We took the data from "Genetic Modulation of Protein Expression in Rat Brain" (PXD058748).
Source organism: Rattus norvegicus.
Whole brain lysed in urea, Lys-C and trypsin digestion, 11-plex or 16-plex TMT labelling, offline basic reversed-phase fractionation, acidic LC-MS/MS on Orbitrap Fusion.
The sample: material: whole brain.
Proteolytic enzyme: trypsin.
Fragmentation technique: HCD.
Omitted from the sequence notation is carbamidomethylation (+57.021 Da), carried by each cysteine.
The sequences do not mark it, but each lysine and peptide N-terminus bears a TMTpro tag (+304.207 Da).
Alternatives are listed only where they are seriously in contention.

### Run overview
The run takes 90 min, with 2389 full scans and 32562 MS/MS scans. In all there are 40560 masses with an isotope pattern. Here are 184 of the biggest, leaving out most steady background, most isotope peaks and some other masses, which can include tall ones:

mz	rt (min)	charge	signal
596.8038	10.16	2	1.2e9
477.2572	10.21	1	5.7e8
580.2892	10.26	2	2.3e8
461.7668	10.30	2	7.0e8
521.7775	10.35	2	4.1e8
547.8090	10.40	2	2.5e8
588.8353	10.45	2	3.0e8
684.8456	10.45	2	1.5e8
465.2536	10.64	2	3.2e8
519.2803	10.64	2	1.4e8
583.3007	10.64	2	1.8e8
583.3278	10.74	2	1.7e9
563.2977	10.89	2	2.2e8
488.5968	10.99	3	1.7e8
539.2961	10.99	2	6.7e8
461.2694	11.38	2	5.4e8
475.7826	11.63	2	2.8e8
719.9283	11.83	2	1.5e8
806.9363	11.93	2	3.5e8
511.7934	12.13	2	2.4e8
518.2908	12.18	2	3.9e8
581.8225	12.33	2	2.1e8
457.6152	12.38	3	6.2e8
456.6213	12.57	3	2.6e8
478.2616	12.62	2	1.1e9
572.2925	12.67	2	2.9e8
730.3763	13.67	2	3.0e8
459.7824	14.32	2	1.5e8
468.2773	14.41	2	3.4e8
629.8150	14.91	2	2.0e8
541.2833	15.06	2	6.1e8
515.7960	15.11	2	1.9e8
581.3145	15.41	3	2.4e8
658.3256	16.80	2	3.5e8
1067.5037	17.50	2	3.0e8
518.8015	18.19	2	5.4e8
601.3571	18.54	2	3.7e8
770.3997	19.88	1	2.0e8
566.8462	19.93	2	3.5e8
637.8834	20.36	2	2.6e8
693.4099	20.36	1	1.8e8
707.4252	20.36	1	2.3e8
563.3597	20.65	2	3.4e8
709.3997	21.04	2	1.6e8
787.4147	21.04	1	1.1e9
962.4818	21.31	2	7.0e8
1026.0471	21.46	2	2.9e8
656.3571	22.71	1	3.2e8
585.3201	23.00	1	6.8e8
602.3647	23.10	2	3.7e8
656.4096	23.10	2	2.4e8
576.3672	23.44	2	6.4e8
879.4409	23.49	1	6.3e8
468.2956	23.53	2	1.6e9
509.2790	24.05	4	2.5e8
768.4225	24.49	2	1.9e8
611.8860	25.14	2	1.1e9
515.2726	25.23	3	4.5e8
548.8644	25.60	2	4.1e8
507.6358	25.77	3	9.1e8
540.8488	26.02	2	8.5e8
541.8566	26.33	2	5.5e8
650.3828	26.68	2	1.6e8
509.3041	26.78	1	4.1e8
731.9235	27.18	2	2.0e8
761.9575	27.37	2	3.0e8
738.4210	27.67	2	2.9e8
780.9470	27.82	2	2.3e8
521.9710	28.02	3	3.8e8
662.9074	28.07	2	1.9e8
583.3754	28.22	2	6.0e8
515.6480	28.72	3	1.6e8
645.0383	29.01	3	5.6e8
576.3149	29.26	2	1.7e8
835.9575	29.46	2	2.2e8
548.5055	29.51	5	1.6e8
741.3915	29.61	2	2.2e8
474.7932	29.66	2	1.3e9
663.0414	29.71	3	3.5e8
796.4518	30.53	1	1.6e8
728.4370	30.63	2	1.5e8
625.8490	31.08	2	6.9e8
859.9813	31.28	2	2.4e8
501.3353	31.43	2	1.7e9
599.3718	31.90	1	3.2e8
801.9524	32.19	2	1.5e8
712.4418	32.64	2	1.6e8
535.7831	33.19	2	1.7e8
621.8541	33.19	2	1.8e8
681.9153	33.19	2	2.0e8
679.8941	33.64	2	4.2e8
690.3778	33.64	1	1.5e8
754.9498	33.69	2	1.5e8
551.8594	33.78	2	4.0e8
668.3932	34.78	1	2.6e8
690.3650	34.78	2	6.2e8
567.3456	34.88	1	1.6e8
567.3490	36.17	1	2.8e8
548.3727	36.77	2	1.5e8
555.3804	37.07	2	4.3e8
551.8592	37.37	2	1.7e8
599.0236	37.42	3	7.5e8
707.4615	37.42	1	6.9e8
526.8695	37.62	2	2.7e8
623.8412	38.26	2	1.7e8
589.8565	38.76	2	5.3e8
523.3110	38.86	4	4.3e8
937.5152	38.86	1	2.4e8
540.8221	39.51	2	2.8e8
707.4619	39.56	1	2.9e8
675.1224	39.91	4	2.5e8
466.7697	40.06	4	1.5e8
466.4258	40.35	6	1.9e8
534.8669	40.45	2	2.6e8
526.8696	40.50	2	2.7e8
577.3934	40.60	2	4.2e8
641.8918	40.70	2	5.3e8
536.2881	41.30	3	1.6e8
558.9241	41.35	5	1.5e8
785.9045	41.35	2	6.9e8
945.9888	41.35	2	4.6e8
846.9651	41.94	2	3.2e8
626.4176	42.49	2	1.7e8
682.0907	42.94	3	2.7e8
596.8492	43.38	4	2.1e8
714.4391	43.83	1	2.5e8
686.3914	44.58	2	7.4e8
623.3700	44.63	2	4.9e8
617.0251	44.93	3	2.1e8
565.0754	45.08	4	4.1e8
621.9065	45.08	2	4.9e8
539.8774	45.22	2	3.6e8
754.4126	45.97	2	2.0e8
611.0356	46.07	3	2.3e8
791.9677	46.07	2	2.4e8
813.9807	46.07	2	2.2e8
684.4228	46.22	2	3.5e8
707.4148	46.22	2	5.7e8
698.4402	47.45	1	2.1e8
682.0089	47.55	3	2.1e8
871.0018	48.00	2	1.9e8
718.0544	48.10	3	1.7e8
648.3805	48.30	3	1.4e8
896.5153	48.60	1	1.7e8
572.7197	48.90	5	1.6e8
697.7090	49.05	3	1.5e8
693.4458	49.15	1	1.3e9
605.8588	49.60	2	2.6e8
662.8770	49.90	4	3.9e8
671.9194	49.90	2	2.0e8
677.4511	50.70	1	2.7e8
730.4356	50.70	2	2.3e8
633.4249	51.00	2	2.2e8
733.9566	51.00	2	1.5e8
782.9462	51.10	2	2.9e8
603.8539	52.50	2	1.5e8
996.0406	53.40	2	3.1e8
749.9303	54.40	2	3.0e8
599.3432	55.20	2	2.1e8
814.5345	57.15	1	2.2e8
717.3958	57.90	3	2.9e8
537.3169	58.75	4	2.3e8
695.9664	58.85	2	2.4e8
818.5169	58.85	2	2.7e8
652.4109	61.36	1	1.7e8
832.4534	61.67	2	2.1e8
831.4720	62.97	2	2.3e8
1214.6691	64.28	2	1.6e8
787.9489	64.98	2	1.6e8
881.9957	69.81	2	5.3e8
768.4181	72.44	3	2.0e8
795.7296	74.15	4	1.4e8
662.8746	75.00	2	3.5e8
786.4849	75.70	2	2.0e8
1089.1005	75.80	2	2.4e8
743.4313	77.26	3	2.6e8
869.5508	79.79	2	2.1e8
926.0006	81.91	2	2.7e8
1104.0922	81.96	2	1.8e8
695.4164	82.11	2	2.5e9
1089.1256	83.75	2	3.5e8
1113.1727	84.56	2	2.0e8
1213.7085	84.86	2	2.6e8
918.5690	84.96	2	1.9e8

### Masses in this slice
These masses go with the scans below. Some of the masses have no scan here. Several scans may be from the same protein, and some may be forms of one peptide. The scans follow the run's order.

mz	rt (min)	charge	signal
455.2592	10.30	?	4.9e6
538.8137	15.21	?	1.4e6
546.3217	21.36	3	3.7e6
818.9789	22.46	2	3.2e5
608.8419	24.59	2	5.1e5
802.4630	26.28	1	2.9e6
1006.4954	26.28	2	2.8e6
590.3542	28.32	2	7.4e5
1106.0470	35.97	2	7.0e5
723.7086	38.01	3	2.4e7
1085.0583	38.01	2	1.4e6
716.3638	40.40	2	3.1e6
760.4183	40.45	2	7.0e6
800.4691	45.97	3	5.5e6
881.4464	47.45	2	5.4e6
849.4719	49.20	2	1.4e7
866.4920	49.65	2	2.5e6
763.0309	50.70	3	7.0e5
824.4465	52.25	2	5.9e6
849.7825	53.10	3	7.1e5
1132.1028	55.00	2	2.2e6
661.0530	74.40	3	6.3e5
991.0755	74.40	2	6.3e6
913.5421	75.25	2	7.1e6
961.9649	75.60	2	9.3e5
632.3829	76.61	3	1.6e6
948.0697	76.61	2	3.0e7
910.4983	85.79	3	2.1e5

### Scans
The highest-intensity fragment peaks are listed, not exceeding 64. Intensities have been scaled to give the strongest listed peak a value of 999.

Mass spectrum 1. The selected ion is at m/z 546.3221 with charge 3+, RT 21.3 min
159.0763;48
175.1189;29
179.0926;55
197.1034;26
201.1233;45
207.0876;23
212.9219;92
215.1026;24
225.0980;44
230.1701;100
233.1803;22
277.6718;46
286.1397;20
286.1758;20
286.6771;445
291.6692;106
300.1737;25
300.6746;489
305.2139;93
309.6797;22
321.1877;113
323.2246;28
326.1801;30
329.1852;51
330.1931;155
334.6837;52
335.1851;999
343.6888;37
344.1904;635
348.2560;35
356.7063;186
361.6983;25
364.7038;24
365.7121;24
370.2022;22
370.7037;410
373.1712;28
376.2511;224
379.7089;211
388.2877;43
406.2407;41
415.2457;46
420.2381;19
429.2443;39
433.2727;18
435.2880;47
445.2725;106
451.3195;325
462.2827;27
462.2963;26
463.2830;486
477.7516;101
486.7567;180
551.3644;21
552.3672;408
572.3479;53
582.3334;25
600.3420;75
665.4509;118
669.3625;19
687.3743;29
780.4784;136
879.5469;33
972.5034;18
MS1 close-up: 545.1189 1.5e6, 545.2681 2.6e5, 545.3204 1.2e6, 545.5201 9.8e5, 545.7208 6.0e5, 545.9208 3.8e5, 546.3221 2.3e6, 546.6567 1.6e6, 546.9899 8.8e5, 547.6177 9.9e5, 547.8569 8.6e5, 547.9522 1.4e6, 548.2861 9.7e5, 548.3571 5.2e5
Hits:
  ASHSAVDITK (confidence 0.99)
Protein: Gephyrin (Gphn, Q03555)
Peak identities: internal SA at 159.0763, internal SH-CO at 197.1034, internal SH-H2O at 207.0876, internal VD at 215.1026, internal SH at 225.0980, internal AVD at 286.1397, b3-H2O++ at 291.6692, b3++ at 300.6746, intact tag at 305.2139, b4-H2O++ at 335.1851, b4++ at 344.1904, a1+ at 348.2560, b5-H2O++ at 370.7037, internal SAVD at 373.1712, b1+ at 376.2511, b5++ at 379.7089, b6-H2O++ at 420.2381, b6++ at 429.2443, a2+ at 435.2880, b2-H2O+ at 445.2725, y1+ at 451.3195, b2+ at 463.2830, b7-H2O++ at 477.7516, b7++ at 486.7567, y2+ at 552.3672, a3+ at 572.3479, b3-H2O+ at 582.3334, b3+ at 600.3420, y3+ at 665.4509, b4-H2O+ at 669.3625, b4+ at 687.3743, y4+ at 780.4784, y5+ at 879.5469, b7+ at 972.5034

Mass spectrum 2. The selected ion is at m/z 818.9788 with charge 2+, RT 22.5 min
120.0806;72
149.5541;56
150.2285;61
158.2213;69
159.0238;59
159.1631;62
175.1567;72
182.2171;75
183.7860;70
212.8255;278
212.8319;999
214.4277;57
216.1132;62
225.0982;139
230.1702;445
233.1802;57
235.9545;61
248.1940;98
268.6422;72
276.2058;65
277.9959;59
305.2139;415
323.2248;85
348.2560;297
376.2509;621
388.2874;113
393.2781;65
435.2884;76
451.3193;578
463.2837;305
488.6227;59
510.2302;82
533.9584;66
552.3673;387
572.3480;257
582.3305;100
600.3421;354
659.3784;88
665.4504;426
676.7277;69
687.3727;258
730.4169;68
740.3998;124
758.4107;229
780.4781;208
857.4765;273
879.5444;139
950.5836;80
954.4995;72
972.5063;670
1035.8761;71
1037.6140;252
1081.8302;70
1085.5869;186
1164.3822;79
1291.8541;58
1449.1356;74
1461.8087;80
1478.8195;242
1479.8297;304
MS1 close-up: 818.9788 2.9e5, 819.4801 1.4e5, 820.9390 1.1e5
The same neutral mass as scan 1, at another charge. Recurring here: that scan's b3+, b4+, b7+, y1+, y2+, y3+, y4+ and y5+.
Hits:
  ASHSAVDITK (confidence 0.99)
Protein: Gephyrin (Gphn, Q03555)
Peak identities: internal SH at 225.0982, intact tag at 305.2139, a1+ at 348.2560, b1+ at 376.2509, a2+ at 435.2884, y1+ at 451.3193, b2+ at 463.2837, y2+ at 552.3673, a3+ at 572.3480, b3-H2O+ at 582.3305, b3+ at 600.3421, a4+ at 659.3784, y3+ at 665.4504, b4+ at 687.3727, a5+ at 730.4169, b5-H2O+ at 740.3998, b5+ at 758.4107, y4+ at 780.4781, b6+ at 857.4765, y5+ at 879.5444, y6+ at 950.5836, b7-H2O+ at 954.4995, b7+ at 972.5063, y7+ at 1037.6140, b8+ at 1085.5869

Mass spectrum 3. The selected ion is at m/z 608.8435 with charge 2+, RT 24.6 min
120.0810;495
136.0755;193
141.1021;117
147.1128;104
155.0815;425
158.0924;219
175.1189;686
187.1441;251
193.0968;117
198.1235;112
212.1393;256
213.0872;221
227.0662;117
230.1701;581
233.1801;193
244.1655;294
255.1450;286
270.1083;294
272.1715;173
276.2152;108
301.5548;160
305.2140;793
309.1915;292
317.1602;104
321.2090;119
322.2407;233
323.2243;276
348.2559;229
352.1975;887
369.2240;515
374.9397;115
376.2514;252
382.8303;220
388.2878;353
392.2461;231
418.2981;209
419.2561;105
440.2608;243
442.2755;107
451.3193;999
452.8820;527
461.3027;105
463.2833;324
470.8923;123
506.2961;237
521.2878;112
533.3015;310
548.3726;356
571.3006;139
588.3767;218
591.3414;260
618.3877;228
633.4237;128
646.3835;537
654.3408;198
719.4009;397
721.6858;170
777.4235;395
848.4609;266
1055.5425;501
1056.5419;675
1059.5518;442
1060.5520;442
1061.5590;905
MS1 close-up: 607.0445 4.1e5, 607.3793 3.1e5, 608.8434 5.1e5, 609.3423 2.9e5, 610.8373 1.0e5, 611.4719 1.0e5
Hits:
  NNLMAPPR (confidence 0.99)
Protein: MYG1 exonuclease (Myg1, Q641W2)
Peak identities: y1-NH3+ at 158.0924, y1+ at 175.1189, y2-NH3+ at 255.1450, y2+ at 272.1715, intact tag at 305.2140, y3-NH3+ at 352.1975, y3+ at 369.2240, b1+ at 419.2561, y4+ at 440.2608, b2+ at 533.3015, y5+ at 571.3006, a3+ at 618.3877, b3+ at 646.3835, b4+ at 777.4235, b5+ at 848.4609

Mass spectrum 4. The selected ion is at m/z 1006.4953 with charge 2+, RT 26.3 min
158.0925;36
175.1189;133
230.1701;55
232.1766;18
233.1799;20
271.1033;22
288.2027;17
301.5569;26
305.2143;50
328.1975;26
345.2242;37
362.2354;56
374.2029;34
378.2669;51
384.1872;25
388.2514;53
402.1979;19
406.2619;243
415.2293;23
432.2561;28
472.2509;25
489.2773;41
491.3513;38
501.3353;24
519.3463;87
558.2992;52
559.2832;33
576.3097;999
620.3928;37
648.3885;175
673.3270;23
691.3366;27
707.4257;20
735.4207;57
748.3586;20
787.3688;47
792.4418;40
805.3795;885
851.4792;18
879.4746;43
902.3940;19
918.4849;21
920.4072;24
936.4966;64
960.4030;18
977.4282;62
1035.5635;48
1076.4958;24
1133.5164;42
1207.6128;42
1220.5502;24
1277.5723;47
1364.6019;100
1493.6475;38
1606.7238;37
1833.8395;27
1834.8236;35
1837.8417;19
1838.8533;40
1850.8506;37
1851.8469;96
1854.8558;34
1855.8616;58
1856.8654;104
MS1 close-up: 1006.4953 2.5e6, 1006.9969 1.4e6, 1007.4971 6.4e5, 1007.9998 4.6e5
Hits:
  TLESGSGVGDGGDSGSGLR (confidence 0.99)
Protein: 55 kDa erythrocyte membrane protein (Mpp1, Q6F6B2)
Peak identities: y1-NH3+ at 158.0925, y1+ at 175.1189, y2+ at 288.2027, intact tag at 305.2143, y3-NH3+ at 328.1975, y3+ at 345.2242, a1+ at 378.2669, b1+ at 406.2619, y4-NH3+ at 415.2293, y4+ at 432.2561, y5-NH3+ at 472.2509, y5+ at 489.2773, a2+ at 491.3513, b2-H2O+ at 501.3353, b2+ at 519.3463, y6-H2O+ at 558.2992, y6-NH3+ at 559.2832, y6+ at 576.3097, a3+ at 620.3928, b3+ at 648.3885, y7-H2O+ at 673.3270, y7+ at 691.3366, a4+ at 707.4257, b4+ at 735.4207, y8+ at 748.3586, y9-H2O+ at 787.3688, b5+ at 792.4418, y9+ at 805.3795, a6+ at 851.4792, b6+ at 879.4746, y10-H2O+ at 902.3940, b7-H2O+ at 918.4849, y10+ at 920.4072, b7+ at 936.4966, y11-NH3+ at 960.4030, y11+ at 977.4282, b8+ at 1035.5635, y12+ at 1076.4958, y13+ at 1133.5164, b10+ at 1207.6128, y14+ at 1220.5502, y15+ at 1277.5723, y16+ at 1364.6019, y17+ at 1493.6475, y18+ at 1606.7238

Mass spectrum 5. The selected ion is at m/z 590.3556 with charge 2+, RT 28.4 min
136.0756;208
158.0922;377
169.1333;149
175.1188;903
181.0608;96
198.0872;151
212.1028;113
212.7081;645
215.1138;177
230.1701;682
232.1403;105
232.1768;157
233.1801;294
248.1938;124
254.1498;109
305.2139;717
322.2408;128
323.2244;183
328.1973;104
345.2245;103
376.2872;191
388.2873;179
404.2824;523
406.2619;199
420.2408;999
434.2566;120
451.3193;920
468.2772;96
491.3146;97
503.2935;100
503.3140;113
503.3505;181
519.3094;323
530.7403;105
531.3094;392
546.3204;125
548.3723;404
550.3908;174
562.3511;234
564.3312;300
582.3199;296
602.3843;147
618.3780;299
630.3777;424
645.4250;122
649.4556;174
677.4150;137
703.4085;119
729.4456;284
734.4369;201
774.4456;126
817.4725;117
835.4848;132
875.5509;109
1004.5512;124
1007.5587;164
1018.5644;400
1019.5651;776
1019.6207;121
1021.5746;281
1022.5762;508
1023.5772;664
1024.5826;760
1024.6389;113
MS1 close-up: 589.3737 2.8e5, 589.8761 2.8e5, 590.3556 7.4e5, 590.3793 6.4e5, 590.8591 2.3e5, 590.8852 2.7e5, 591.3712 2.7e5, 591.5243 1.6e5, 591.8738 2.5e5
Hits:
  TASIGTLGR (confidence 0.99)
Protein: Neogenin (Neo1, P97603)
Peak identities: y1-NH3+ at 158.0922, y1+ at 175.1188, y2-NH3+ at 215.1138, y2+ at 232.1403, intact tag at 305.2139, y3-NH3+ at 328.1973, y3+ at 345.2245, b1+ at 406.2619, y5+ at 503.2935, b3-H2O+ at 546.3204, b3+ at 564.3312, b4+ at 677.4150, y7+ at 703.4085, b5+ at 734.4369, y8+ at 774.4456, b6-H2O+ at 817.4725, b6+ at 835.4848

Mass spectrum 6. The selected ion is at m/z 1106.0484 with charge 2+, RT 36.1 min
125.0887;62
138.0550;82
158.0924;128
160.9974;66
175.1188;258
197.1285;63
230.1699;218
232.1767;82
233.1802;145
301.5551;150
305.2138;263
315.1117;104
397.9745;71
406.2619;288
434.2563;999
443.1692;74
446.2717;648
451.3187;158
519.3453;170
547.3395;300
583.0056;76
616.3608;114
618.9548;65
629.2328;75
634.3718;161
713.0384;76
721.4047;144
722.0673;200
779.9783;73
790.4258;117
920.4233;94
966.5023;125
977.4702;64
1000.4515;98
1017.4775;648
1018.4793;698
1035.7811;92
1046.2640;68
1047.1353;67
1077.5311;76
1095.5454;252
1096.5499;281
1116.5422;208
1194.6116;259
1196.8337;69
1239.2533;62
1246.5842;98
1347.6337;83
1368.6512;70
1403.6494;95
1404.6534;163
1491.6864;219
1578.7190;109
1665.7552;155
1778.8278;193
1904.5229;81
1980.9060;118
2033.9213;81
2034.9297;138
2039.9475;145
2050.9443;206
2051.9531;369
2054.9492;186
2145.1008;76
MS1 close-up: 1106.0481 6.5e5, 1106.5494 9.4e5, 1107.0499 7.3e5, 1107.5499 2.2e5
Hits:
  ELSSSGTEVPGCQEGLTR (confidence 0.99)
Protein: E3 ubiquitin-protein ligase BRE1B (Rnf40, Q8CJB9)
Peak identities: y1-NH3+ at 158.0924, y1+ at 175.1188, internal VP at 197.1285, intact tag at 305.2138, internal PGC at 315.1117, a1+ at 406.2619, b1+ at 434.2563, internal PGCQ at 443.1692, y4+ at 446.2717, a2+ at 519.3453, b2+ at 547.3395, b3-H2O+ at 616.3608, internal PGCQEG at 629.2328, b3+ at 634.3718, b4+ at 721.4047, b5-H2O+ at 790.4258, y8+ at 920.4233, b7+ at 966.5023, y9-NH3+ at 1000.4515, y9+ at 1017.4775, y9+ iso1 at 1018.4793, b8-H2O+ at 1077.5311, b8+ at 1095.5454, b8+ iso1 at 1096.5499, y10+ at 1116.5422, b9+ at 1194.6116, y13+ at 1403.6494

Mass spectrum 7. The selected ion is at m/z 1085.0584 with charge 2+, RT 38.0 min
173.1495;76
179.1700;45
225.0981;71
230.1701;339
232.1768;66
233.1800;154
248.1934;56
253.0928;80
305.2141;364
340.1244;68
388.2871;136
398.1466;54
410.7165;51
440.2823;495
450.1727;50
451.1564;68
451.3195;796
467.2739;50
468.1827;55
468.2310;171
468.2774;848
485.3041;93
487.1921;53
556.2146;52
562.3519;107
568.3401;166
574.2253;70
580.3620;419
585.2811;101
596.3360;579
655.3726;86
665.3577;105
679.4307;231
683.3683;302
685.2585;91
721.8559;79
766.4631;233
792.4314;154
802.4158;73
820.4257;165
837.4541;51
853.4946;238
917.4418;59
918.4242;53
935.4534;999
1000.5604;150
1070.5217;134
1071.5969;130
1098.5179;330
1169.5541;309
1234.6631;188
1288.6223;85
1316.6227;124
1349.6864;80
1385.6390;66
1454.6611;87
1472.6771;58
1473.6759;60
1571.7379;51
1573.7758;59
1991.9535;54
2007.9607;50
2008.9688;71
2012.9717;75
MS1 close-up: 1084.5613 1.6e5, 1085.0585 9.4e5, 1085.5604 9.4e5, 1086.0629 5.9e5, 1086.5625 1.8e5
Hits:
  YQSHDYAFSSVEK (confidence 0.99)
Protein: Prenylcysteine oxidase 1 (Pcyox1, Q99ML5)
Peak identities: internal SH at 225.0981, internal HD at 253.0928, intact tag at 305.2141, internal SHD at 340.1244, a1+ at 440.2823, y1+ at 451.3195, internal QSHD at 468.1827, b1+ at 468.2774, internal HDYA at 487.1921, y2-H2O+ at 562.3519, a2+ at 568.3401, y2+ at 580.3620, b7++ at 585.2811, b2+ at 596.3360, a3+ at 655.3726, b3-H2O+ at 665.3577, y3+ at 679.4307, b3+ at 683.3683, y4+ at 766.4631, a4+ at 792.4314, b4-H2O+ at 802.4158, b4+ at 820.4257, y5+ at 853.4946, b5-H2O+ at 917.4418, b5-NH3+ at 918.4242, b5+ at 935.4534, y6+ at 1000.5604, a6+ at 1070.5217, y7+ at 1071.5969, b6+ at 1098.5179, b7+ at 1169.5541, y8+ at 1234.6631, a8+ at 1288.6223, b8+ at 1316.6227, y9+ at 1349.6864, b9-H2O+ at 1385.6390, b10-H2O+ at 1472.6771, b10-H2O+ iso1 at 1473.6759, b11-H2O+ at 1571.7379, y11+ at 1573.7758

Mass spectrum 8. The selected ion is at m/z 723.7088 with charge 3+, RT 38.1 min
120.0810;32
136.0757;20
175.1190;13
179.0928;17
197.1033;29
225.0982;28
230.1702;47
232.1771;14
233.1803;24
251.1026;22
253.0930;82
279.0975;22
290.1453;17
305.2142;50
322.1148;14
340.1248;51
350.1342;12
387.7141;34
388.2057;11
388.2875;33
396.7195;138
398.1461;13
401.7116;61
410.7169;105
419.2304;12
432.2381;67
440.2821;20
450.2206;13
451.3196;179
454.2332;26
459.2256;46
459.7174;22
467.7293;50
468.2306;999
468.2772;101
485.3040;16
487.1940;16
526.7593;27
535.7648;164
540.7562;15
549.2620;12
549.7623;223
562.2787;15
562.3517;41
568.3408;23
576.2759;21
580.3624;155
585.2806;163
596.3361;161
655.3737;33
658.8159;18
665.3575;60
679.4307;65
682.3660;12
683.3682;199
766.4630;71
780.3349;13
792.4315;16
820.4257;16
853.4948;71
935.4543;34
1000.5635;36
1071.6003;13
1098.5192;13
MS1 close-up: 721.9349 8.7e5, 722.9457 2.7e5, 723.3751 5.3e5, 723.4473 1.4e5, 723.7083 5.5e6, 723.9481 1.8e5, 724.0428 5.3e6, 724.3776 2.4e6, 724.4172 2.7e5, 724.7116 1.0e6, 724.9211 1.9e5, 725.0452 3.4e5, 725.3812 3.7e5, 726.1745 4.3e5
The same neutral mass as scan 7, at another charge and at about the same time. The peaks in common include scan 7's b7++, y1+, y2+, y3+, y4+, y5+, y6+ and y7+.
Hits:
  YQSHDYAFSSVEK (confidence 0.99)
Protein: Prenylcysteine oxidase 1 (Pcyox1, Q99ML5)
Peak identities: immonium F at 120.0810, immonium Y at 136.0757, internal SH-CO at 197.1033, internal SH at 225.0982, internal DY-CO at 251.1026, internal HD at 253.0930, internal DY at 279.0975, intact tag at 305.2142, internal SHD-H2O at 322.1148, internal SHD at 340.1248, internal DYA at 350.1342, b4-H2O++ at 401.7116, b4++ at 410.7169, a1+ at 440.2821, y1+ at 451.3196, b5-H2O++ at 459.2256, b5-NH3++ at 459.7174, b5++ at 468.2306, b1+ at 468.2772, internal HDYA at 487.1940, b6-H2O++ at 540.7562, b6++ at 549.7623, y2-H2O+ at 562.3517, a2+ at 568.3408, b7-H2O++ at 576.2759, y2+ at 580.3624, b7++ at 585.2806, b2+ at 596.3361, a3+ at 655.3737, b8++ at 658.8159, b3-H2O+ at 665.3575, y3+ at 679.4307, b3+ at 683.3682, y4+ at 766.4630, a4+ at 792.4315, b4+ at 820.4257, y5+ at 853.4948, b5+ at 935.4543, y6+ at 1000.5635, y7+ at 1071.6003, b6+ at 1098.5192

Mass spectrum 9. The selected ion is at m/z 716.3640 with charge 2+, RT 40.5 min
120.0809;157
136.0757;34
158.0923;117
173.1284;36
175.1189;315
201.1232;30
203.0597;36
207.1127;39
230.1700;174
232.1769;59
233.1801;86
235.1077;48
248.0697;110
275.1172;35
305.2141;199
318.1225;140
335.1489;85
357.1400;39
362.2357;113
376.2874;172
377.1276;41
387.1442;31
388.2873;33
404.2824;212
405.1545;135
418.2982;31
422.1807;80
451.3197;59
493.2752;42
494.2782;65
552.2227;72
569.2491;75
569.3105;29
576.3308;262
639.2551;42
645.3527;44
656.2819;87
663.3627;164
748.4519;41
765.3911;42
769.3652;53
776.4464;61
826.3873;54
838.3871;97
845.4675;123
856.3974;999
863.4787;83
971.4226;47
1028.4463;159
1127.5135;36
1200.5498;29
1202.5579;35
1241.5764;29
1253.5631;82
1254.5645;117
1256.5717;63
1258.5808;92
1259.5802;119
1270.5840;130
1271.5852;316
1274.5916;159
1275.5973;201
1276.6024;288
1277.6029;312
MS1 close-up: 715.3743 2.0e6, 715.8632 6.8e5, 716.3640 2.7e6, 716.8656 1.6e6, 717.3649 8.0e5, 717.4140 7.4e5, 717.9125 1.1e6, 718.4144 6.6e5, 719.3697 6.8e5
Hits:
  VGDSLSFSCR (confidence 0.99)
Protein: Complement factor H (Cfh, Q91YB6)
Peak identities: immonium F at 120.0809, y1-NH3+ at 158.0923, internal SL-CO at 173.1284, y1+ at 175.1189, internal SL at 201.1232, internal SF-CO at 207.1127, internal SF at 235.1077, internal SC at 248.0697, intact tag at 305.2141, y2-NH3+ at 318.1225, y2+ at 335.1489, a1+ at 376.2874, b1+ at 404.2824, y3-NH3+ at 405.1545, y3+ at 422.1807, y4-NH3+ at 552.2227, y4+ at 569.2491, b3+ at 576.3308, y5-NH3+ at 639.2551, b4-H2O+ at 645.3527, y5+ at 656.2819, b4+ at 663.3627, a5+ at 748.4519, y6+ at 769.3652, b5+ at 776.4464, y7-H2O+ at 838.3871, b6-H2O+ at 845.4675, y7+ at 856.3974, b6+ at 863.4787, y8+ at 971.4226, y9+ at 1028.4463

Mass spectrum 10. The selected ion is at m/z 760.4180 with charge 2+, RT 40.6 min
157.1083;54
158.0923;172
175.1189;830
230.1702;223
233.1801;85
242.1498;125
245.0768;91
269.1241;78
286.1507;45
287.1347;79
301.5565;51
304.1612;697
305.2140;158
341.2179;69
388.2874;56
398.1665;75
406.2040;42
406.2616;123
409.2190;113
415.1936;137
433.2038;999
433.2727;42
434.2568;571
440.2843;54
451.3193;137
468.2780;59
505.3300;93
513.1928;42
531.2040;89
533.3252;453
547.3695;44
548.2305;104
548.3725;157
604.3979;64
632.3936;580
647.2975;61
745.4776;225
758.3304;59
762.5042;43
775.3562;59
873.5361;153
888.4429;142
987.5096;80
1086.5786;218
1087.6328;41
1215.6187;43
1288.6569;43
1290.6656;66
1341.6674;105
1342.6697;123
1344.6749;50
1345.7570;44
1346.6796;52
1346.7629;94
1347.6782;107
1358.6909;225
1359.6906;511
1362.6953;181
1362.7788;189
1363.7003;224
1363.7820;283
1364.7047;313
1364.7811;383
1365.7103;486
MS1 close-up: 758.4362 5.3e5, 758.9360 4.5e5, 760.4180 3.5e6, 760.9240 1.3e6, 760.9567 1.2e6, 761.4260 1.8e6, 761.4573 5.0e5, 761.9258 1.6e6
Hits:
  EVVLQVDEER (confidence 0.99)
Protein: Myosin heavy chain 14 (Myh14, A0A8I6A9A3)
Peak identities: y1-H2O+ at 157.1083, y1-NH3+ at 158.0923, y1+ at 175.1189, internal LQ at 242.1498, internal DE at 245.0768, y2-H2O+ at 286.1507, y2-NH3+ at 287.1347, y2+ at 304.1612, intact tag at 305.2140, internal VLQ at 341.2179, a1+ at 406.2616, y3-H2O+ at 415.1936, y3+ at 433.2038, b1+ at 434.2568, internal VVLQ at 440.2843, a2+ at 505.3300, y4-NH3+ at 531.2040, b2+ at 533.3252, y4+ at 548.2305, a3+ at 604.3979, b3+ at 632.3936, y5+ at 647.2975, b4+ at 745.4776, y6-NH3+ at 758.3304, y6+ at 775.3562, b5+ at 873.5361, y7+ at 888.4429, y8+ at 987.5096, y9+ at 1086.5786, b7+ at 1087.6328

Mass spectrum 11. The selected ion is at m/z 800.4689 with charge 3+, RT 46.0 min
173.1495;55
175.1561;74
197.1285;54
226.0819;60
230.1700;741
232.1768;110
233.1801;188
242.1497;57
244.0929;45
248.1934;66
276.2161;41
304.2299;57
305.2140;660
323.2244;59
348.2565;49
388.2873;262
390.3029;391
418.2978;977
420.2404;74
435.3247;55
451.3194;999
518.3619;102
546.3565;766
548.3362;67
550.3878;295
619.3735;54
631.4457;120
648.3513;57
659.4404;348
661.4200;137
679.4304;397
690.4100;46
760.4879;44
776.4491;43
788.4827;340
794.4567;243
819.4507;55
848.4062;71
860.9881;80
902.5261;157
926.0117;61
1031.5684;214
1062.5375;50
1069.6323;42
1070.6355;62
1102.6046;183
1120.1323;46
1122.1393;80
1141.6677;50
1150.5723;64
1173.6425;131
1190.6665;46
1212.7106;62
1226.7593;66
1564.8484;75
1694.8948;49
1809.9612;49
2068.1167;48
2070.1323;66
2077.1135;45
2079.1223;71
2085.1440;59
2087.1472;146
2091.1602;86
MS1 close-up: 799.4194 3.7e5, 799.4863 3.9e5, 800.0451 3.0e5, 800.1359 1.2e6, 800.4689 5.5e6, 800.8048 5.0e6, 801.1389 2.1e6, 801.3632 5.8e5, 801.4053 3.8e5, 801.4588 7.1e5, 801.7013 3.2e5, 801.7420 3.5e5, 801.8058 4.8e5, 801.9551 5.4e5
Hits:
  LQIENEAAKDEVK (confidence 0.99)
Protein: Kinesin heavy chain isoform 5C (Kif5c, P56536)
Peak identities: internal EN-H2O at 226.0819, internal QI at 242.1497, internal EN at 244.0929, intact tag at 305.2140, a1+ at 390.3029, b1+ at 418.2978, y1+ at 451.3194, a2+ at 518.3619, b2+ at 546.3565, internal KD at 548.3362, y2+ at 550.3878, internal AKD at 619.3735, a3+ at 631.4457, b3+ at 659.4404, y3-H2O+ at 661.4200, y3+ at 679.4304, internal AAKD at 690.4100, a4+ at 760.4879, y4-H2O+ at 776.4491, b4+ at 788.4827, y4+ at 794.4567, b10++ at 860.9881, b5+ at 902.5261, b6+ at 1031.5684, b7+ at 1102.6046, b8+ at 1173.6425, y5+ at 1226.7593

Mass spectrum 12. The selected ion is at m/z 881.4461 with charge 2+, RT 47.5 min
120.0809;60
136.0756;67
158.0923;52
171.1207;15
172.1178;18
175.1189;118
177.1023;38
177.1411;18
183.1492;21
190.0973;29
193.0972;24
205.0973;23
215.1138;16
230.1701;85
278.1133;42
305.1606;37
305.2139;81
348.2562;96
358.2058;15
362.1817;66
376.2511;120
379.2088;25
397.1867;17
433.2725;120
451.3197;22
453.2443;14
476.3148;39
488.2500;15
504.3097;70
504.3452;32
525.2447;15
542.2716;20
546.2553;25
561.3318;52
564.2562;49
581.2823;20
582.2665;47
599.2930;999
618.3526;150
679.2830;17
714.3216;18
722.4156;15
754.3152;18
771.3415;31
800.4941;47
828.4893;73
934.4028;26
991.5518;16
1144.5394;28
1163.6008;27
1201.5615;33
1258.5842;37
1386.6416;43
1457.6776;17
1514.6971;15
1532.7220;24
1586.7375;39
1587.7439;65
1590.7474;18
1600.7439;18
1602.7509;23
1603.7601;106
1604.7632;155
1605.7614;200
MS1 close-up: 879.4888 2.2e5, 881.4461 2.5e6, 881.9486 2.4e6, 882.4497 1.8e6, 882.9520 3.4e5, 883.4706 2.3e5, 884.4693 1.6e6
Hits:
  AGAGGPLYGDGYGFR (confidence 0.99)
Protein: SRC kinase signaling inhibitor 1 (Srcin1, Q9QXY2)
Peak identities: immonium F at 120.0809, immonium Y at 136.0756, y1-NH3+ at 158.0923, y1+ at 175.1189, internal GF-CO at 177.1023, internal GF at 205.0973, internal GYG at 278.1133, y2-NH3+ at 305.1606, intact tag at 305.2139, a1+ at 348.2562, y3-NH3+ at 362.1817, b1+ at 376.2511, y3+ at 379.2088, b2+ at 433.2725, a3+ at 476.3148, b3+ at 504.3097, y4-NH3+ at 525.2447, y4+ at 542.2716, internal PLYGD at 546.2553, b4+ at 561.3318, y10-NH3++ at 564.2562, y5-NH3+ at 582.2665, y5+ at 599.2930, b5+ at 618.3526, y6+ at 714.3216, y7-NH3+ at 754.3152, y7+ at 771.3415, a7+ at 800.4941, b7+ at 828.4893, y8+ at 934.4028, b8+ at 991.5518, y10+ at 1144.5394, b10+ at 1163.6008, y11+ at 1201.5615, y12+ at 1258.5842, y14+ at 1386.6416

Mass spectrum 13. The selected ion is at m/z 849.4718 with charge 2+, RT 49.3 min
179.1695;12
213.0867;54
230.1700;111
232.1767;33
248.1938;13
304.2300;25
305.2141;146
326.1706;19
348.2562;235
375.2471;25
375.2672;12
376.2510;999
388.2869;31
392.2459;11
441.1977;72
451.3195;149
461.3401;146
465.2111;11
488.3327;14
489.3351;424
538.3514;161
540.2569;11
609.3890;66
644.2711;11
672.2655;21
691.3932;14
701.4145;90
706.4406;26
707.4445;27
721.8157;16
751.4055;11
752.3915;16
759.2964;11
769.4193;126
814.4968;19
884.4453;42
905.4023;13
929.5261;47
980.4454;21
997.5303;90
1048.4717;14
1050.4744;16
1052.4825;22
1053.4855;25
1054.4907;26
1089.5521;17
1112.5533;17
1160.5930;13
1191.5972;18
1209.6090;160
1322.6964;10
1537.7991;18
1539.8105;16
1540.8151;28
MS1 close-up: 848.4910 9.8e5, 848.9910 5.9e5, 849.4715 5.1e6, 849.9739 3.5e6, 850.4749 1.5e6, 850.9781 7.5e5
Hits:
  AIPDLDCASK (confidence 0.99)
Protein: SRC kinase signaling inhibitor 1 (Srcin1, Q9QXY2)
Peak identities: internal PD at 213.0867, intact tag at 305.2141, internal IPD at 326.1706, a1+ at 348.2562, b1+ at 376.2510, internal PDLD at 441.1977, y1+ at 451.3195, a2+ at 461.3401, b2+ at 489.3351, y2+ at 538.3514, y3+ at 609.3890, internal PDLDCA at 672.2655, b4+ at 701.4145, y4-H2O+ at 751.4055, y4-NH3+ at 752.3915, y4+ at 769.4193, b5+ at 814.4968, y5+ at 884.4453, b6+ at 929.5261, y6+ at 997.5303, b7+ at 1089.5521, y7+ at 1112.5533, b8+ at 1160.5930, y8-H2O+ at 1191.5972, y8+ at 1209.6090, y9+ at 1322.6964

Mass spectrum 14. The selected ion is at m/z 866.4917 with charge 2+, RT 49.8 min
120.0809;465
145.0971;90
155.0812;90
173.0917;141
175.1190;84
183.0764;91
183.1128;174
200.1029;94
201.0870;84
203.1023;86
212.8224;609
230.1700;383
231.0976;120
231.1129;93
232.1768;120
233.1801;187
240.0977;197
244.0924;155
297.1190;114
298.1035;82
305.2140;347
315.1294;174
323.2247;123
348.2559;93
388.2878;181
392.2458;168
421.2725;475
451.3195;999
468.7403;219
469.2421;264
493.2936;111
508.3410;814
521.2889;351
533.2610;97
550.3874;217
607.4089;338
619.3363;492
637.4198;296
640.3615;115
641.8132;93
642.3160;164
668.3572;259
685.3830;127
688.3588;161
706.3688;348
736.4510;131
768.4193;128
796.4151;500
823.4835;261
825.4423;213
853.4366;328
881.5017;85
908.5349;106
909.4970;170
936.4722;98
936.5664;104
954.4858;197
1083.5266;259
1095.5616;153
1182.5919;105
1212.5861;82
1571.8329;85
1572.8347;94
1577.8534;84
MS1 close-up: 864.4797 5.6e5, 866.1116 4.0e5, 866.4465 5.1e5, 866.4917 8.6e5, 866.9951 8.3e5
Hits:
  SEFQLGESVK (confidence 0.99)
Protein: Guanine nucleotide-binding protein subunit alpha-12 (Gna12, Q63210)
Peak identities: immonium F at 120.0809, intact tag at 305.2140, b1+ at 392.2458, y1+ at 451.3195, a2+ at 493.2936, b2+ at 521.2889, y2+ at 550.3874, y3+ at 637.4198, a3+ at 640.3615, b3+ at 668.3572, a4+ at 768.4193, b4+ at 796.4151, y5+ at 823.4835, a5+ at 881.5017, b5+ at 909.4970, y6+ at 936.5664, b7+ at 1095.5616, b8+ at 1182.5919

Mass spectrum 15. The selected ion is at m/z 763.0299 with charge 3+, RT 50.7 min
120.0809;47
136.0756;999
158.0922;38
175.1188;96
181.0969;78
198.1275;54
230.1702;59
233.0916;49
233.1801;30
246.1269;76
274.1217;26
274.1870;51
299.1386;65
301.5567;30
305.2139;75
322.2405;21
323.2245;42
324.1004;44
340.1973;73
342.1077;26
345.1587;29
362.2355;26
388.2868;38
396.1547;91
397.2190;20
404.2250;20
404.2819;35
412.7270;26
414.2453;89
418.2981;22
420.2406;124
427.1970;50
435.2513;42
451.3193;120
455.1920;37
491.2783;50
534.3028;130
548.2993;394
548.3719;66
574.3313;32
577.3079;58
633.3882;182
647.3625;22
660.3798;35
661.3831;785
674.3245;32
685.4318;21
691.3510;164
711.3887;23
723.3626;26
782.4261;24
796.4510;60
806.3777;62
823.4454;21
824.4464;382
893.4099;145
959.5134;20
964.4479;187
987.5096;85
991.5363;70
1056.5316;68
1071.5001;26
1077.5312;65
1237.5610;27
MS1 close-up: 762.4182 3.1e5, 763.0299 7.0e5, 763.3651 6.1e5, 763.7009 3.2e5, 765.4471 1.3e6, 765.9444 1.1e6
Hits:
  DAGIYYCLASNNYGM(+15.99)VR (confidence 0.99)
Protein: Contactin-1 (Cntn1, Q63198)
Peak identities: immonium Y at 136.0756, y1-NH3+ at 158.0922, y1+ at 175.1188, internal CL-CO at 246.1269, internal CL at 274.1217, y2+ at 274.1870, intact tag at 305.2139, internal YC at 324.1004, internal CLA at 345.1587, y4-CH4SO+ at 414.2453, b1+ at 420.2406, b2+ at 491.2783, b3+ at 548.2993, y5-CH4SO+ at 577.3079, a4+ at 633.3882, b4+ at 661.3831, y6-CH4SO+ at 691.3510, a5+ at 796.4510, b5+ at 824.4464, a6+ at 959.5134, b6+ at 987.5096

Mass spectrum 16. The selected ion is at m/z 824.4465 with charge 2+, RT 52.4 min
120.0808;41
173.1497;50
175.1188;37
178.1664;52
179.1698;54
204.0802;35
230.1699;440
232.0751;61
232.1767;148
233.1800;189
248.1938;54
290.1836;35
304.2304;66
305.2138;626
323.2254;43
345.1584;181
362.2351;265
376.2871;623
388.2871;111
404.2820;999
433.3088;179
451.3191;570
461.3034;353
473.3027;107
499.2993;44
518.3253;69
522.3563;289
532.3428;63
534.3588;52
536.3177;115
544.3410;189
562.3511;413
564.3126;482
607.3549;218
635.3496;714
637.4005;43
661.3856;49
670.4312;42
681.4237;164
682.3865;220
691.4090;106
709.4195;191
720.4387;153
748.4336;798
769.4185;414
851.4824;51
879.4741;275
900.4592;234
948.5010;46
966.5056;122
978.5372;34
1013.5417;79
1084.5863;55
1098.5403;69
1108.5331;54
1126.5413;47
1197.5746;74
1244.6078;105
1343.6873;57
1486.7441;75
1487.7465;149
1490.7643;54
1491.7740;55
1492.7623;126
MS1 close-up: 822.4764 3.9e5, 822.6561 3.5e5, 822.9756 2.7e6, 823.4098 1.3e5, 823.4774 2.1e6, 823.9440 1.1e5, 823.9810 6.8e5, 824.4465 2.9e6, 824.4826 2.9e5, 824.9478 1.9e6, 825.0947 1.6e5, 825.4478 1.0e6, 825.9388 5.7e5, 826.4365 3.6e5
Hits:
  VCALMSCAK (confidence 0.99)
Protein: Aldo-keto reductase family 1 member B1 (Akr1b1, P07943)
Peak identities: internal CA-CO at 204.0802, internal CA at 232.0751, intact tag at 305.2138, internal CAL at 345.1584, a1+ at 376.2871, b1+ at 404.2820, y1-H2O+ at 433.3088, y1+ at 451.3191, y2+ at 522.3563, a2+ at 536.3177, b2+ at 564.3126, a3+ at 607.3549, b3+ at 635.3496, y3+ at 682.3865, a4+ at 720.4387, b4+ at 748.4336, y4+ at 769.4185, a5+ at 851.4824, b5+ at 879.4741, y5+ at 900.4592, b6-H2O+ at 948.5010, b6+ at 966.5056, y6+ at 1013.5417, y7+ at 1084.5863, a7+ at 1098.5403, b7-H2O+ at 1108.5331, b7+ at 1126.5413, b8+ at 1197.5746, y8+ at 1244.6078

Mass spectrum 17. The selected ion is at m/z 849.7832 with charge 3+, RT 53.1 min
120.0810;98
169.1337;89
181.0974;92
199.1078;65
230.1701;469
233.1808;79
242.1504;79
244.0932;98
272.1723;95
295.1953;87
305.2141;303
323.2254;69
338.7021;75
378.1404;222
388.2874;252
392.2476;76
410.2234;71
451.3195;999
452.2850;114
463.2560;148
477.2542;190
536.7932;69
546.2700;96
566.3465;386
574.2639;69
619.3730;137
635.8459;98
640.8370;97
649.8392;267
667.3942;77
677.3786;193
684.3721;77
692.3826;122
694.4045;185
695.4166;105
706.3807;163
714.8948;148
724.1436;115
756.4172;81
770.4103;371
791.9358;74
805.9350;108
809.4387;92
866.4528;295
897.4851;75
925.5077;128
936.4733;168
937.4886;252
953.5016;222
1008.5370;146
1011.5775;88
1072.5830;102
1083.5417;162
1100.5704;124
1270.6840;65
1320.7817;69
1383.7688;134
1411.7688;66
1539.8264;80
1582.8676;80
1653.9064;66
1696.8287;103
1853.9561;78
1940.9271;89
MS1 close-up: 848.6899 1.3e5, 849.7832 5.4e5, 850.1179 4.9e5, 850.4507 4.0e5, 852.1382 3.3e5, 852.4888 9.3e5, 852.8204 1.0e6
Hits:
  FSREEFPTLQAAGDQDK (confidence 0.99)
Protein: Protein PRRC2A (Prrc2a, Q6MG48)
Peak identities: immonium F at 120.0810, internal PT-H2O at 181.0974, internal PT at 199.1078, internal LQ at 242.1504, internal DQ at 244.0932, intact tag at 305.2141, y3-H2O++ at 338.7021, y1+ at 451.3195, b1+ at 452.2850, b5++ at 477.2542, y2+ at 566.3465, b8-H2O++ at 640.8370, b8++ at 649.8392, y3-NH3+ at 677.3786, y3+ at 694.4045, b3+ at 695.4166, b9++ at 706.3807, b10++ at 770.4103, b11++ at 805.9350, y4+ at 809.4387, y5+ at 866.4528, a5+ at 925.5077, b5-NH3+ at 936.4733, y6+ at 937.4886, b5+ at 953.5016, y7+ at 1008.5370, b6-NH3+ at 1083.5417, b6+ at 1100.5704, a9+ at 1383.7688, b9+ at 1411.7688, b10+ at 1539.8264, b14+ at 1853.9561

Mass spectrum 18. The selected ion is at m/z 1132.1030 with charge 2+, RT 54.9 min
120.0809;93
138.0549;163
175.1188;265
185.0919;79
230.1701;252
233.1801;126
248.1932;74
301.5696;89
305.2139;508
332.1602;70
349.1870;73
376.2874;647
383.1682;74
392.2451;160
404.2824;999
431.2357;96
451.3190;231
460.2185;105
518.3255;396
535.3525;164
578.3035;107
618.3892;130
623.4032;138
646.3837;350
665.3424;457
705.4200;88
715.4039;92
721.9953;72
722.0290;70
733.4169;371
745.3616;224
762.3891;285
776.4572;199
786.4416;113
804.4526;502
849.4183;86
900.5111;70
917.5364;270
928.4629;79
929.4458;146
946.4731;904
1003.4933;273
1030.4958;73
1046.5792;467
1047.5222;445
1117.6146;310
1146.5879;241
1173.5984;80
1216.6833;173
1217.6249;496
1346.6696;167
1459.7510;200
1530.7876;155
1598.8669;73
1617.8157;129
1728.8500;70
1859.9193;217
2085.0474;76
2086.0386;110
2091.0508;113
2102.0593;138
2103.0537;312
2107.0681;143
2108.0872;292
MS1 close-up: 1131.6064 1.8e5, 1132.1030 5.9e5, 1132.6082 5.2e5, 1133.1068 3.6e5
Hits:
  VNQSALEAVTPSPSFQQR (confidence 0.99)
Protein: Adaptor protein, phosphotyrosine interacting with PH domain and leucine zipper 1 (Appl1, A0ABK0M7T7)
Peak identities: immonium F at 120.0809, y1+ at 175.1188, internal PS at 185.0919, intact tag at 305.2139, internal PSF at 332.1602, a1+ at 376.2874, b1+ at 404.2824, y3+ at 431.2357, internal PSFQ at 460.2185, b2+ at 518.3255, y4+ at 578.3035, a3+ at 618.3892, b3+ at 646.3837, y5+ at 665.3424, a4+ at 705.4200, b4-H2O+ at 715.4039, b4+ at 733.4169, y6-NH3+ at 745.3616, y6+ at 762.3891, a5+ at 776.4572, b5-H2O+ at 786.4416, b5+ at 804.4526, y7+ at 849.4183, b6-NH3+ at 900.5111, b6+ at 917.5364, y8-H2O+ at 928.4629, y8-NH3+ at 929.4458, y8+ at 946.4731, y9-NH3+ at 1030.4958, b7+ at 1046.5792, y9+ at 1047.5222, b8+ at 1117.6146, y10+ at 1146.5879, b9+ at 1216.6833, y11+ at 1217.6249, y12+ at 1346.6696, y13+ at 1459.7510, y14+ at 1530.7876, b13+ at 1598.8669, y15+ at 1617.8157, y16-NH3+ at 1728.8500, y17+ at 1859.9193

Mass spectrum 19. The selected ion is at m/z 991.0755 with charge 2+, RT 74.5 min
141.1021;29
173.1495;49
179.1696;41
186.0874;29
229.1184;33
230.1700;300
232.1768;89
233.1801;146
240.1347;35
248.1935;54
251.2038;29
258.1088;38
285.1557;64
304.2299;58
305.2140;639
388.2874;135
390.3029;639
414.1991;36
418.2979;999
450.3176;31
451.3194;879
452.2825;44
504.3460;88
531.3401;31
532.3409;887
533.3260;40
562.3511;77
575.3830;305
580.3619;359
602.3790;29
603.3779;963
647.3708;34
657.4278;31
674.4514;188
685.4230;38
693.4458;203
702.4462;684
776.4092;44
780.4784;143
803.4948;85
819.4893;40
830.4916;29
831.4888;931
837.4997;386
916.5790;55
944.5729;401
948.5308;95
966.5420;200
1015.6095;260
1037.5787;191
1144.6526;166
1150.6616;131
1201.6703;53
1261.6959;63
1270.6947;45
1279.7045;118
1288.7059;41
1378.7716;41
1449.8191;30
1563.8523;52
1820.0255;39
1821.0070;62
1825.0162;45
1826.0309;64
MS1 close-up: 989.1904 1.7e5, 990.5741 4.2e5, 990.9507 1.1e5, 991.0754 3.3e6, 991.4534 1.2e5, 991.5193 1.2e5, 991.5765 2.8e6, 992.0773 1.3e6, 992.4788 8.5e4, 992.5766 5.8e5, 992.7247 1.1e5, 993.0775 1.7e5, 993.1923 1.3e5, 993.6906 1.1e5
Hits:
  INAVELAEGSLEK (confidence 0.99)
Protein: T-complex 11 like 1 (Tcp11l1, A0A8I5ZPS2)
Peak identities: internal NA at 186.0874, internal VE at 229.1184, internal AEG at 258.1088, internal NAV at 285.1557, intact tag at 305.2140, a1+ at 390.3029, internal NAVE at 414.1991, b1+ at 418.2979, y1+ at 451.3194, a2+ at 504.3460, b2+ at 532.3409, y2-H2O+ at 562.3511, a3+ at 575.3830, y2+ at 580.3619, b3+ at 603.3779, a4+ at 674.4514, b4-NH3+ at 685.4230, y3+ at 693.4458, b4+ at 702.4462, y4+ at 780.4784, a5+ at 803.4948, y5-H2O+ at 819.4893, b5+ at 831.4888, y5+ at 837.4997, a6+ at 916.5790, b6+ at 944.5729, y6-H2O+ at 948.5308, y6+ at 966.5420, b7+ at 1015.6095, y7+ at 1037.5787, b8+ at 1144.6526, y8+ at 1150.6616, b9+ at 1201.6703, y9-H2O+ at 1261.6959, b10-H2O+ at 1270.6947, y9+ at 1279.7045, b10+ at 1288.7059, y10+ at 1378.7716, y11+ at 1449.8191, y12+ at 1563.8523

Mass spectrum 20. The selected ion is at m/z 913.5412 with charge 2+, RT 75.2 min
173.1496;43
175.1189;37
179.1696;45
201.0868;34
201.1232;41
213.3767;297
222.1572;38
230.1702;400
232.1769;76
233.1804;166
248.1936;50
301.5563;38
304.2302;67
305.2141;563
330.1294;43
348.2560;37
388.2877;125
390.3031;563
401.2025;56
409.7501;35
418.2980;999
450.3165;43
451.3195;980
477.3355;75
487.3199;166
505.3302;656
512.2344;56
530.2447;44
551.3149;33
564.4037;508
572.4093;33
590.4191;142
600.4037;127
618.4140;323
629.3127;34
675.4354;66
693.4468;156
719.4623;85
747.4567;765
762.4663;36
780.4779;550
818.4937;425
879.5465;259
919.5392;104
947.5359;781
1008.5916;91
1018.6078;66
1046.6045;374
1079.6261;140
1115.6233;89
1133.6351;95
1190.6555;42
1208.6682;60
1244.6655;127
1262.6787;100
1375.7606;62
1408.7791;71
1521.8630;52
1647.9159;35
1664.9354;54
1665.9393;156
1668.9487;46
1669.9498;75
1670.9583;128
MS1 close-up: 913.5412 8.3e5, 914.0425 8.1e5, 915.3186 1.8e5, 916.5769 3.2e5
Hits:
  LSLEAEVSELK (confidence 0.99)
Protein: Myosin heavy chain 14 (Myh14, A0A8I6A9A3)
Peak identities: internal EA at 201.0868, internal SL at 201.1232, intact tag at 305.2141, internal EAE at 330.1294, a1+ at 390.3031, internal SLEA at 401.2025, b1+ at 418.2980, y1+ at 451.3195, a2+ at 477.3355, b2-H2O+ at 487.3199, b2+ at 505.3302, y2+ at 564.4037, a3+ at 590.4191, b3-H2O+ at 600.4037, b3+ at 618.4140, y3-H2O+ at 675.4354, y3+ at 693.4468, a4+ at 719.4623, b4+ at 747.4567, y4-H2O+ at 762.4663, y4+ at 780.4779, b5+ at 818.4937, y5+ at 879.5465, a6+ at 919.5392, b6+ at 947.5359, y6+ at 1008.5916, a7+ at 1018.6078, b7+ at 1046.6045, y7+ at 1079.6261, b8-H2O+ at 1115.6233, b8+ at 1133.6351, y8-H2O+ at 1190.6555, y8+ at 1208.6682, b9-H2O+ at 1244.6655, b9+ at 1262.6787, b10+ at 1375.7606, y10+ at 1408.7791

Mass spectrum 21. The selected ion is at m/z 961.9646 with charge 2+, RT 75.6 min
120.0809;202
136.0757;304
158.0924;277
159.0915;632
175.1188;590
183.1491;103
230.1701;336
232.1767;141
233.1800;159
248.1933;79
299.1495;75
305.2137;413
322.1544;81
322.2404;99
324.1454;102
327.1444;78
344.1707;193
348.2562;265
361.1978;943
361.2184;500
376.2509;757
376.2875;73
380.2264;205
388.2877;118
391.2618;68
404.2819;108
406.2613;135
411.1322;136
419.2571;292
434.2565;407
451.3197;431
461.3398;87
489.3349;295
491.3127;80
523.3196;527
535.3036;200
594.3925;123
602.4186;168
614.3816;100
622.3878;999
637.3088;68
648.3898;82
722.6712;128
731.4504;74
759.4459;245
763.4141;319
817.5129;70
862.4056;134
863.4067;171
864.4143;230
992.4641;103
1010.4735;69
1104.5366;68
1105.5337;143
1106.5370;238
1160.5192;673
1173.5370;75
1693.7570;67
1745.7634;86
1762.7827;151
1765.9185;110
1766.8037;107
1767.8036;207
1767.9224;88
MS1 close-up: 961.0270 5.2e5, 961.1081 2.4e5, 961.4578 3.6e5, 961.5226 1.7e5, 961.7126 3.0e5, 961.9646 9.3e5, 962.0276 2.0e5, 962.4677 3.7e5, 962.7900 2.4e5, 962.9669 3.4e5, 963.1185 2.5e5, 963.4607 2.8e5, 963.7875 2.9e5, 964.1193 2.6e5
Hits:
  ETLDCSYLFEWR (confidence 0.99)
Protein: Cation-independent mannose-6-phosphate receptor (Igf2r, G3V824)
Peak identities: immonium F at 120.0809, immonium Y at 136.0757, y1-NH3+ at 158.0924, immonium W at 159.0915, y1+ at 175.1188, intact tag at 305.2137, y2-NH3+ at 344.1707, y2+ at 361.1978, a1+ at 406.2613, internal CSY at 411.1322, b1+ at 434.2565, b2+ at 535.3036, y4+ at 637.3088, b3+ at 648.3898, b4+ at 763.4141, b6-H2O+ at 992.4641, b6+ at 1010.4735, y8+ at 1160.5192, b7+ at 1173.5370
Probably mixed in: AILVDLEPGTMDSVR, charge 2, m/z 960.52; its peaks: y3+ at 361.2184, b2+ at 489.3349, b3+ at 602.4186, y8+ at 862.4056, y10+ at 1104.5366

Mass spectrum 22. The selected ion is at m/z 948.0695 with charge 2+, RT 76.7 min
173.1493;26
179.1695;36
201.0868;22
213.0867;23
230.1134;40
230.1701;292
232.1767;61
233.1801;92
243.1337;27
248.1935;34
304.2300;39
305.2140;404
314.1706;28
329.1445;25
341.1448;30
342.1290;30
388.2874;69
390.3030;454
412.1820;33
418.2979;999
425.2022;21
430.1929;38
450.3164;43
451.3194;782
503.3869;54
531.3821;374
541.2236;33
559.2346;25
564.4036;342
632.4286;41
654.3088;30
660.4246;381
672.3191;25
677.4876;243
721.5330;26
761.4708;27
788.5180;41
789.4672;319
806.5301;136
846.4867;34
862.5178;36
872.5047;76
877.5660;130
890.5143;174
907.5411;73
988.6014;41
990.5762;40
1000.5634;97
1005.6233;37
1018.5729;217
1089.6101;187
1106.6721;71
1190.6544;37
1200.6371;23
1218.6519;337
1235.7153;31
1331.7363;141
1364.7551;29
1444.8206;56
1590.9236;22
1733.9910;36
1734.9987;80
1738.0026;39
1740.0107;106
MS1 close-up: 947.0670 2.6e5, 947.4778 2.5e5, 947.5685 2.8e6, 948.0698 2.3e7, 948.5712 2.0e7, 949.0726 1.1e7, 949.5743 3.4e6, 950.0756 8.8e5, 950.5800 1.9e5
Hits:
  LLEETQAELLK (confidence 0.99)
Protein: SRC kinase signaling inhibitor 1 (Srcin1, Q9QXY2)
Peak identities: internal AE at 201.0868, internal TQ at 230.1134, internal LE at 243.1337, intact tag at 305.2140, internal AEL at 314.1706, internal QAE at 329.1445, a1+ at 390.3030, b1+ at 418.2979, internal ETQA at 430.1929, y1+ at 451.3194, a2+ at 503.3869, b2+ at 531.3821, y2+ at 564.4036, a3+ at 632.4286, b3+ at 660.4246, y3+ at 677.4876, a4+ at 761.4708, y4-H2O+ at 788.5180, b4+ at 789.4672, y4+ at 806.5301, a5+ at 862.5178, b5-H2O+ at 872.5047, y5+ at 877.5660, b5+ at 890.5143, y6-NH3+ at 988.6014, a6+ at 990.5762, b6-H2O+ at 1000.5634, y6+ at 1005.6233, b6+ at 1018.5729, b7+ at 1089.6101, y7+ at 1106.6721, a8+ at 1190.6544, b8-H2O+ at 1200.6371, b8+ at 1218.6519, y8+ at 1235.7153, b9+ at 1331.7363, y9+ at 1364.7551, b10+ at 1444.8206

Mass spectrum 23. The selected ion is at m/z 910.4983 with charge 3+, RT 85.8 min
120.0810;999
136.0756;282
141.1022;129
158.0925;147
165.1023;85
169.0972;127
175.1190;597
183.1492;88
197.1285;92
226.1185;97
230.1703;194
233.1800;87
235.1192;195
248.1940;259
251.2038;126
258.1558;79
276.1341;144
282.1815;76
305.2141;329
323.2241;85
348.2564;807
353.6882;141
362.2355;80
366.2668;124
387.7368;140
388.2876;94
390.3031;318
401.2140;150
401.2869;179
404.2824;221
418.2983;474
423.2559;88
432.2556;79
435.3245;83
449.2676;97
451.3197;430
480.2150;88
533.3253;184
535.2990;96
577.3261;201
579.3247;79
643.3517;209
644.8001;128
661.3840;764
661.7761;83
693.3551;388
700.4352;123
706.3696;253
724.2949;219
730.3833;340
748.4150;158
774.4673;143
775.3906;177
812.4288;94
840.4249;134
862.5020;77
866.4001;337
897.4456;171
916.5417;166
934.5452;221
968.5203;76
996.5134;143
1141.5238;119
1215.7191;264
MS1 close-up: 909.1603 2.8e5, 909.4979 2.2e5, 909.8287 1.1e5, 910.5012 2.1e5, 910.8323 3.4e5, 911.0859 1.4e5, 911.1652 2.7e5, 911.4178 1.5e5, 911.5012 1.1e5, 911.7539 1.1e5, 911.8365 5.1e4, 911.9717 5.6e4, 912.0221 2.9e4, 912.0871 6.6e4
Hits:
  GSQECFQFILPALPHAIDLLR (confidence 0.99)
Protein: Gephyrin (Gphn, Q03555)
Peak identities: immonium F at 120.0810, y1-NH3+ at 158.0925, y1+ at 175.1190, internal LPA at 282.1815, intact tag at 305.2141, b1+ at 362.2355, y3+ at 401.2869, b2+ at 449.2676, b3+ at 577.3261, y6+ at 700.4352, b4+ at 706.3696, b5+ at 866.4001, y8-H2O+ at 916.5417, y8+ at 934.5452, b7+ at 1141.5238, y11+ at 1215.7191

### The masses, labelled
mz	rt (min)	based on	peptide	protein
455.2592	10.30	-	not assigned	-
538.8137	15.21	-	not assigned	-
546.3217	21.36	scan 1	ASHSAVDITK	Gphn
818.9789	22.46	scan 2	ASHSAVDITK	Gphn
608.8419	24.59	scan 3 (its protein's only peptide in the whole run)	NNLMAPPR	Myg1 (rests on one peptide)
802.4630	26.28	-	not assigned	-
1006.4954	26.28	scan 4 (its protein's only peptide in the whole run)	TLESGSGVGDGGDSGSGLR	Mpp1 (rests on one peptide)
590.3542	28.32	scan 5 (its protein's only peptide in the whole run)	TASIGTLGR	Neo1 (rests on one peptide)
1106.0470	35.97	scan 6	ELSSSGTEVPGCQEGLTR	Rnf40
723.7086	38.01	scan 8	YQSHDYAFSSVEK	Pcyox1
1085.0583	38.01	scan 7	YQSHDYAFSSVEK	Pcyox1
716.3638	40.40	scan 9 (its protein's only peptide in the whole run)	VGDSLSFSCR	Cfh (rests on one peptide)
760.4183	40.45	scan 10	EVVLQVDEER	Myh14
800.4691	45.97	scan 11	LQIENEAAKDEVK	Kif5c
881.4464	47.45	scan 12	AGAGGPLYGDGYGFR	Srcin1
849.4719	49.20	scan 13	AIPDLDCASK	Srcin1
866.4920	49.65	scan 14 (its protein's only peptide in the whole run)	SEFQLGESVK	Gna12 (rests on one peptide)
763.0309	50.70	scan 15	DAGIYYCLASNNYGM(+15.99)VR	Cntn1
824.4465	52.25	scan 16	VCALMSCAK	Akr1b1
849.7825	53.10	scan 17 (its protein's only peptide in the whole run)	FSREEFPTLQAAGDQDK	Prrc2a (rests on one peptide)
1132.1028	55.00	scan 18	VNQSALEAVTPSPSFQQR	Appl1
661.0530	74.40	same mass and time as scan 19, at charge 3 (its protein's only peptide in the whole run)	INAVELAEGSLEK	Tcp11l1 (rests on one peptide)
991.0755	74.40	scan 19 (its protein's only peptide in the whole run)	INAVELAEGSLEK	Tcp11l1 (rests on one peptide)
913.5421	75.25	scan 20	LSLEAEVSELK	Myh14
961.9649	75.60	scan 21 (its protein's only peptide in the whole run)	ETLDCSYLFEWR	Igf2r (rests on one peptide)
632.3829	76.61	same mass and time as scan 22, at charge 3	LLEETQAELLK	Srcin1
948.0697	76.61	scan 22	LLEETQAELLK	Srcin1
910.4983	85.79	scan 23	GSQECFQFILPALPHAIDLLR	Gphn

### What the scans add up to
- Scans 1, 2 and 23: 2 peptides of Gephyrin (Gphn, Q03555). These scans cover residues 163-183 and 334-343 of its 768 residues.
- Scans 10 and 20: 2 peptides of Myosin heavy chain 14 (Myh14, A0A8I6A9A3). These scans cover residues 1289-1299 and 1915-1924 of its 2041 residues.
- Scans 12, 13 and 22: 3 peptides of SRC kinase signaling inhibitor 1 (Srcin1, Q9QXY2). These scans cover residues 489-503 and 967-987 of its 1197 residues.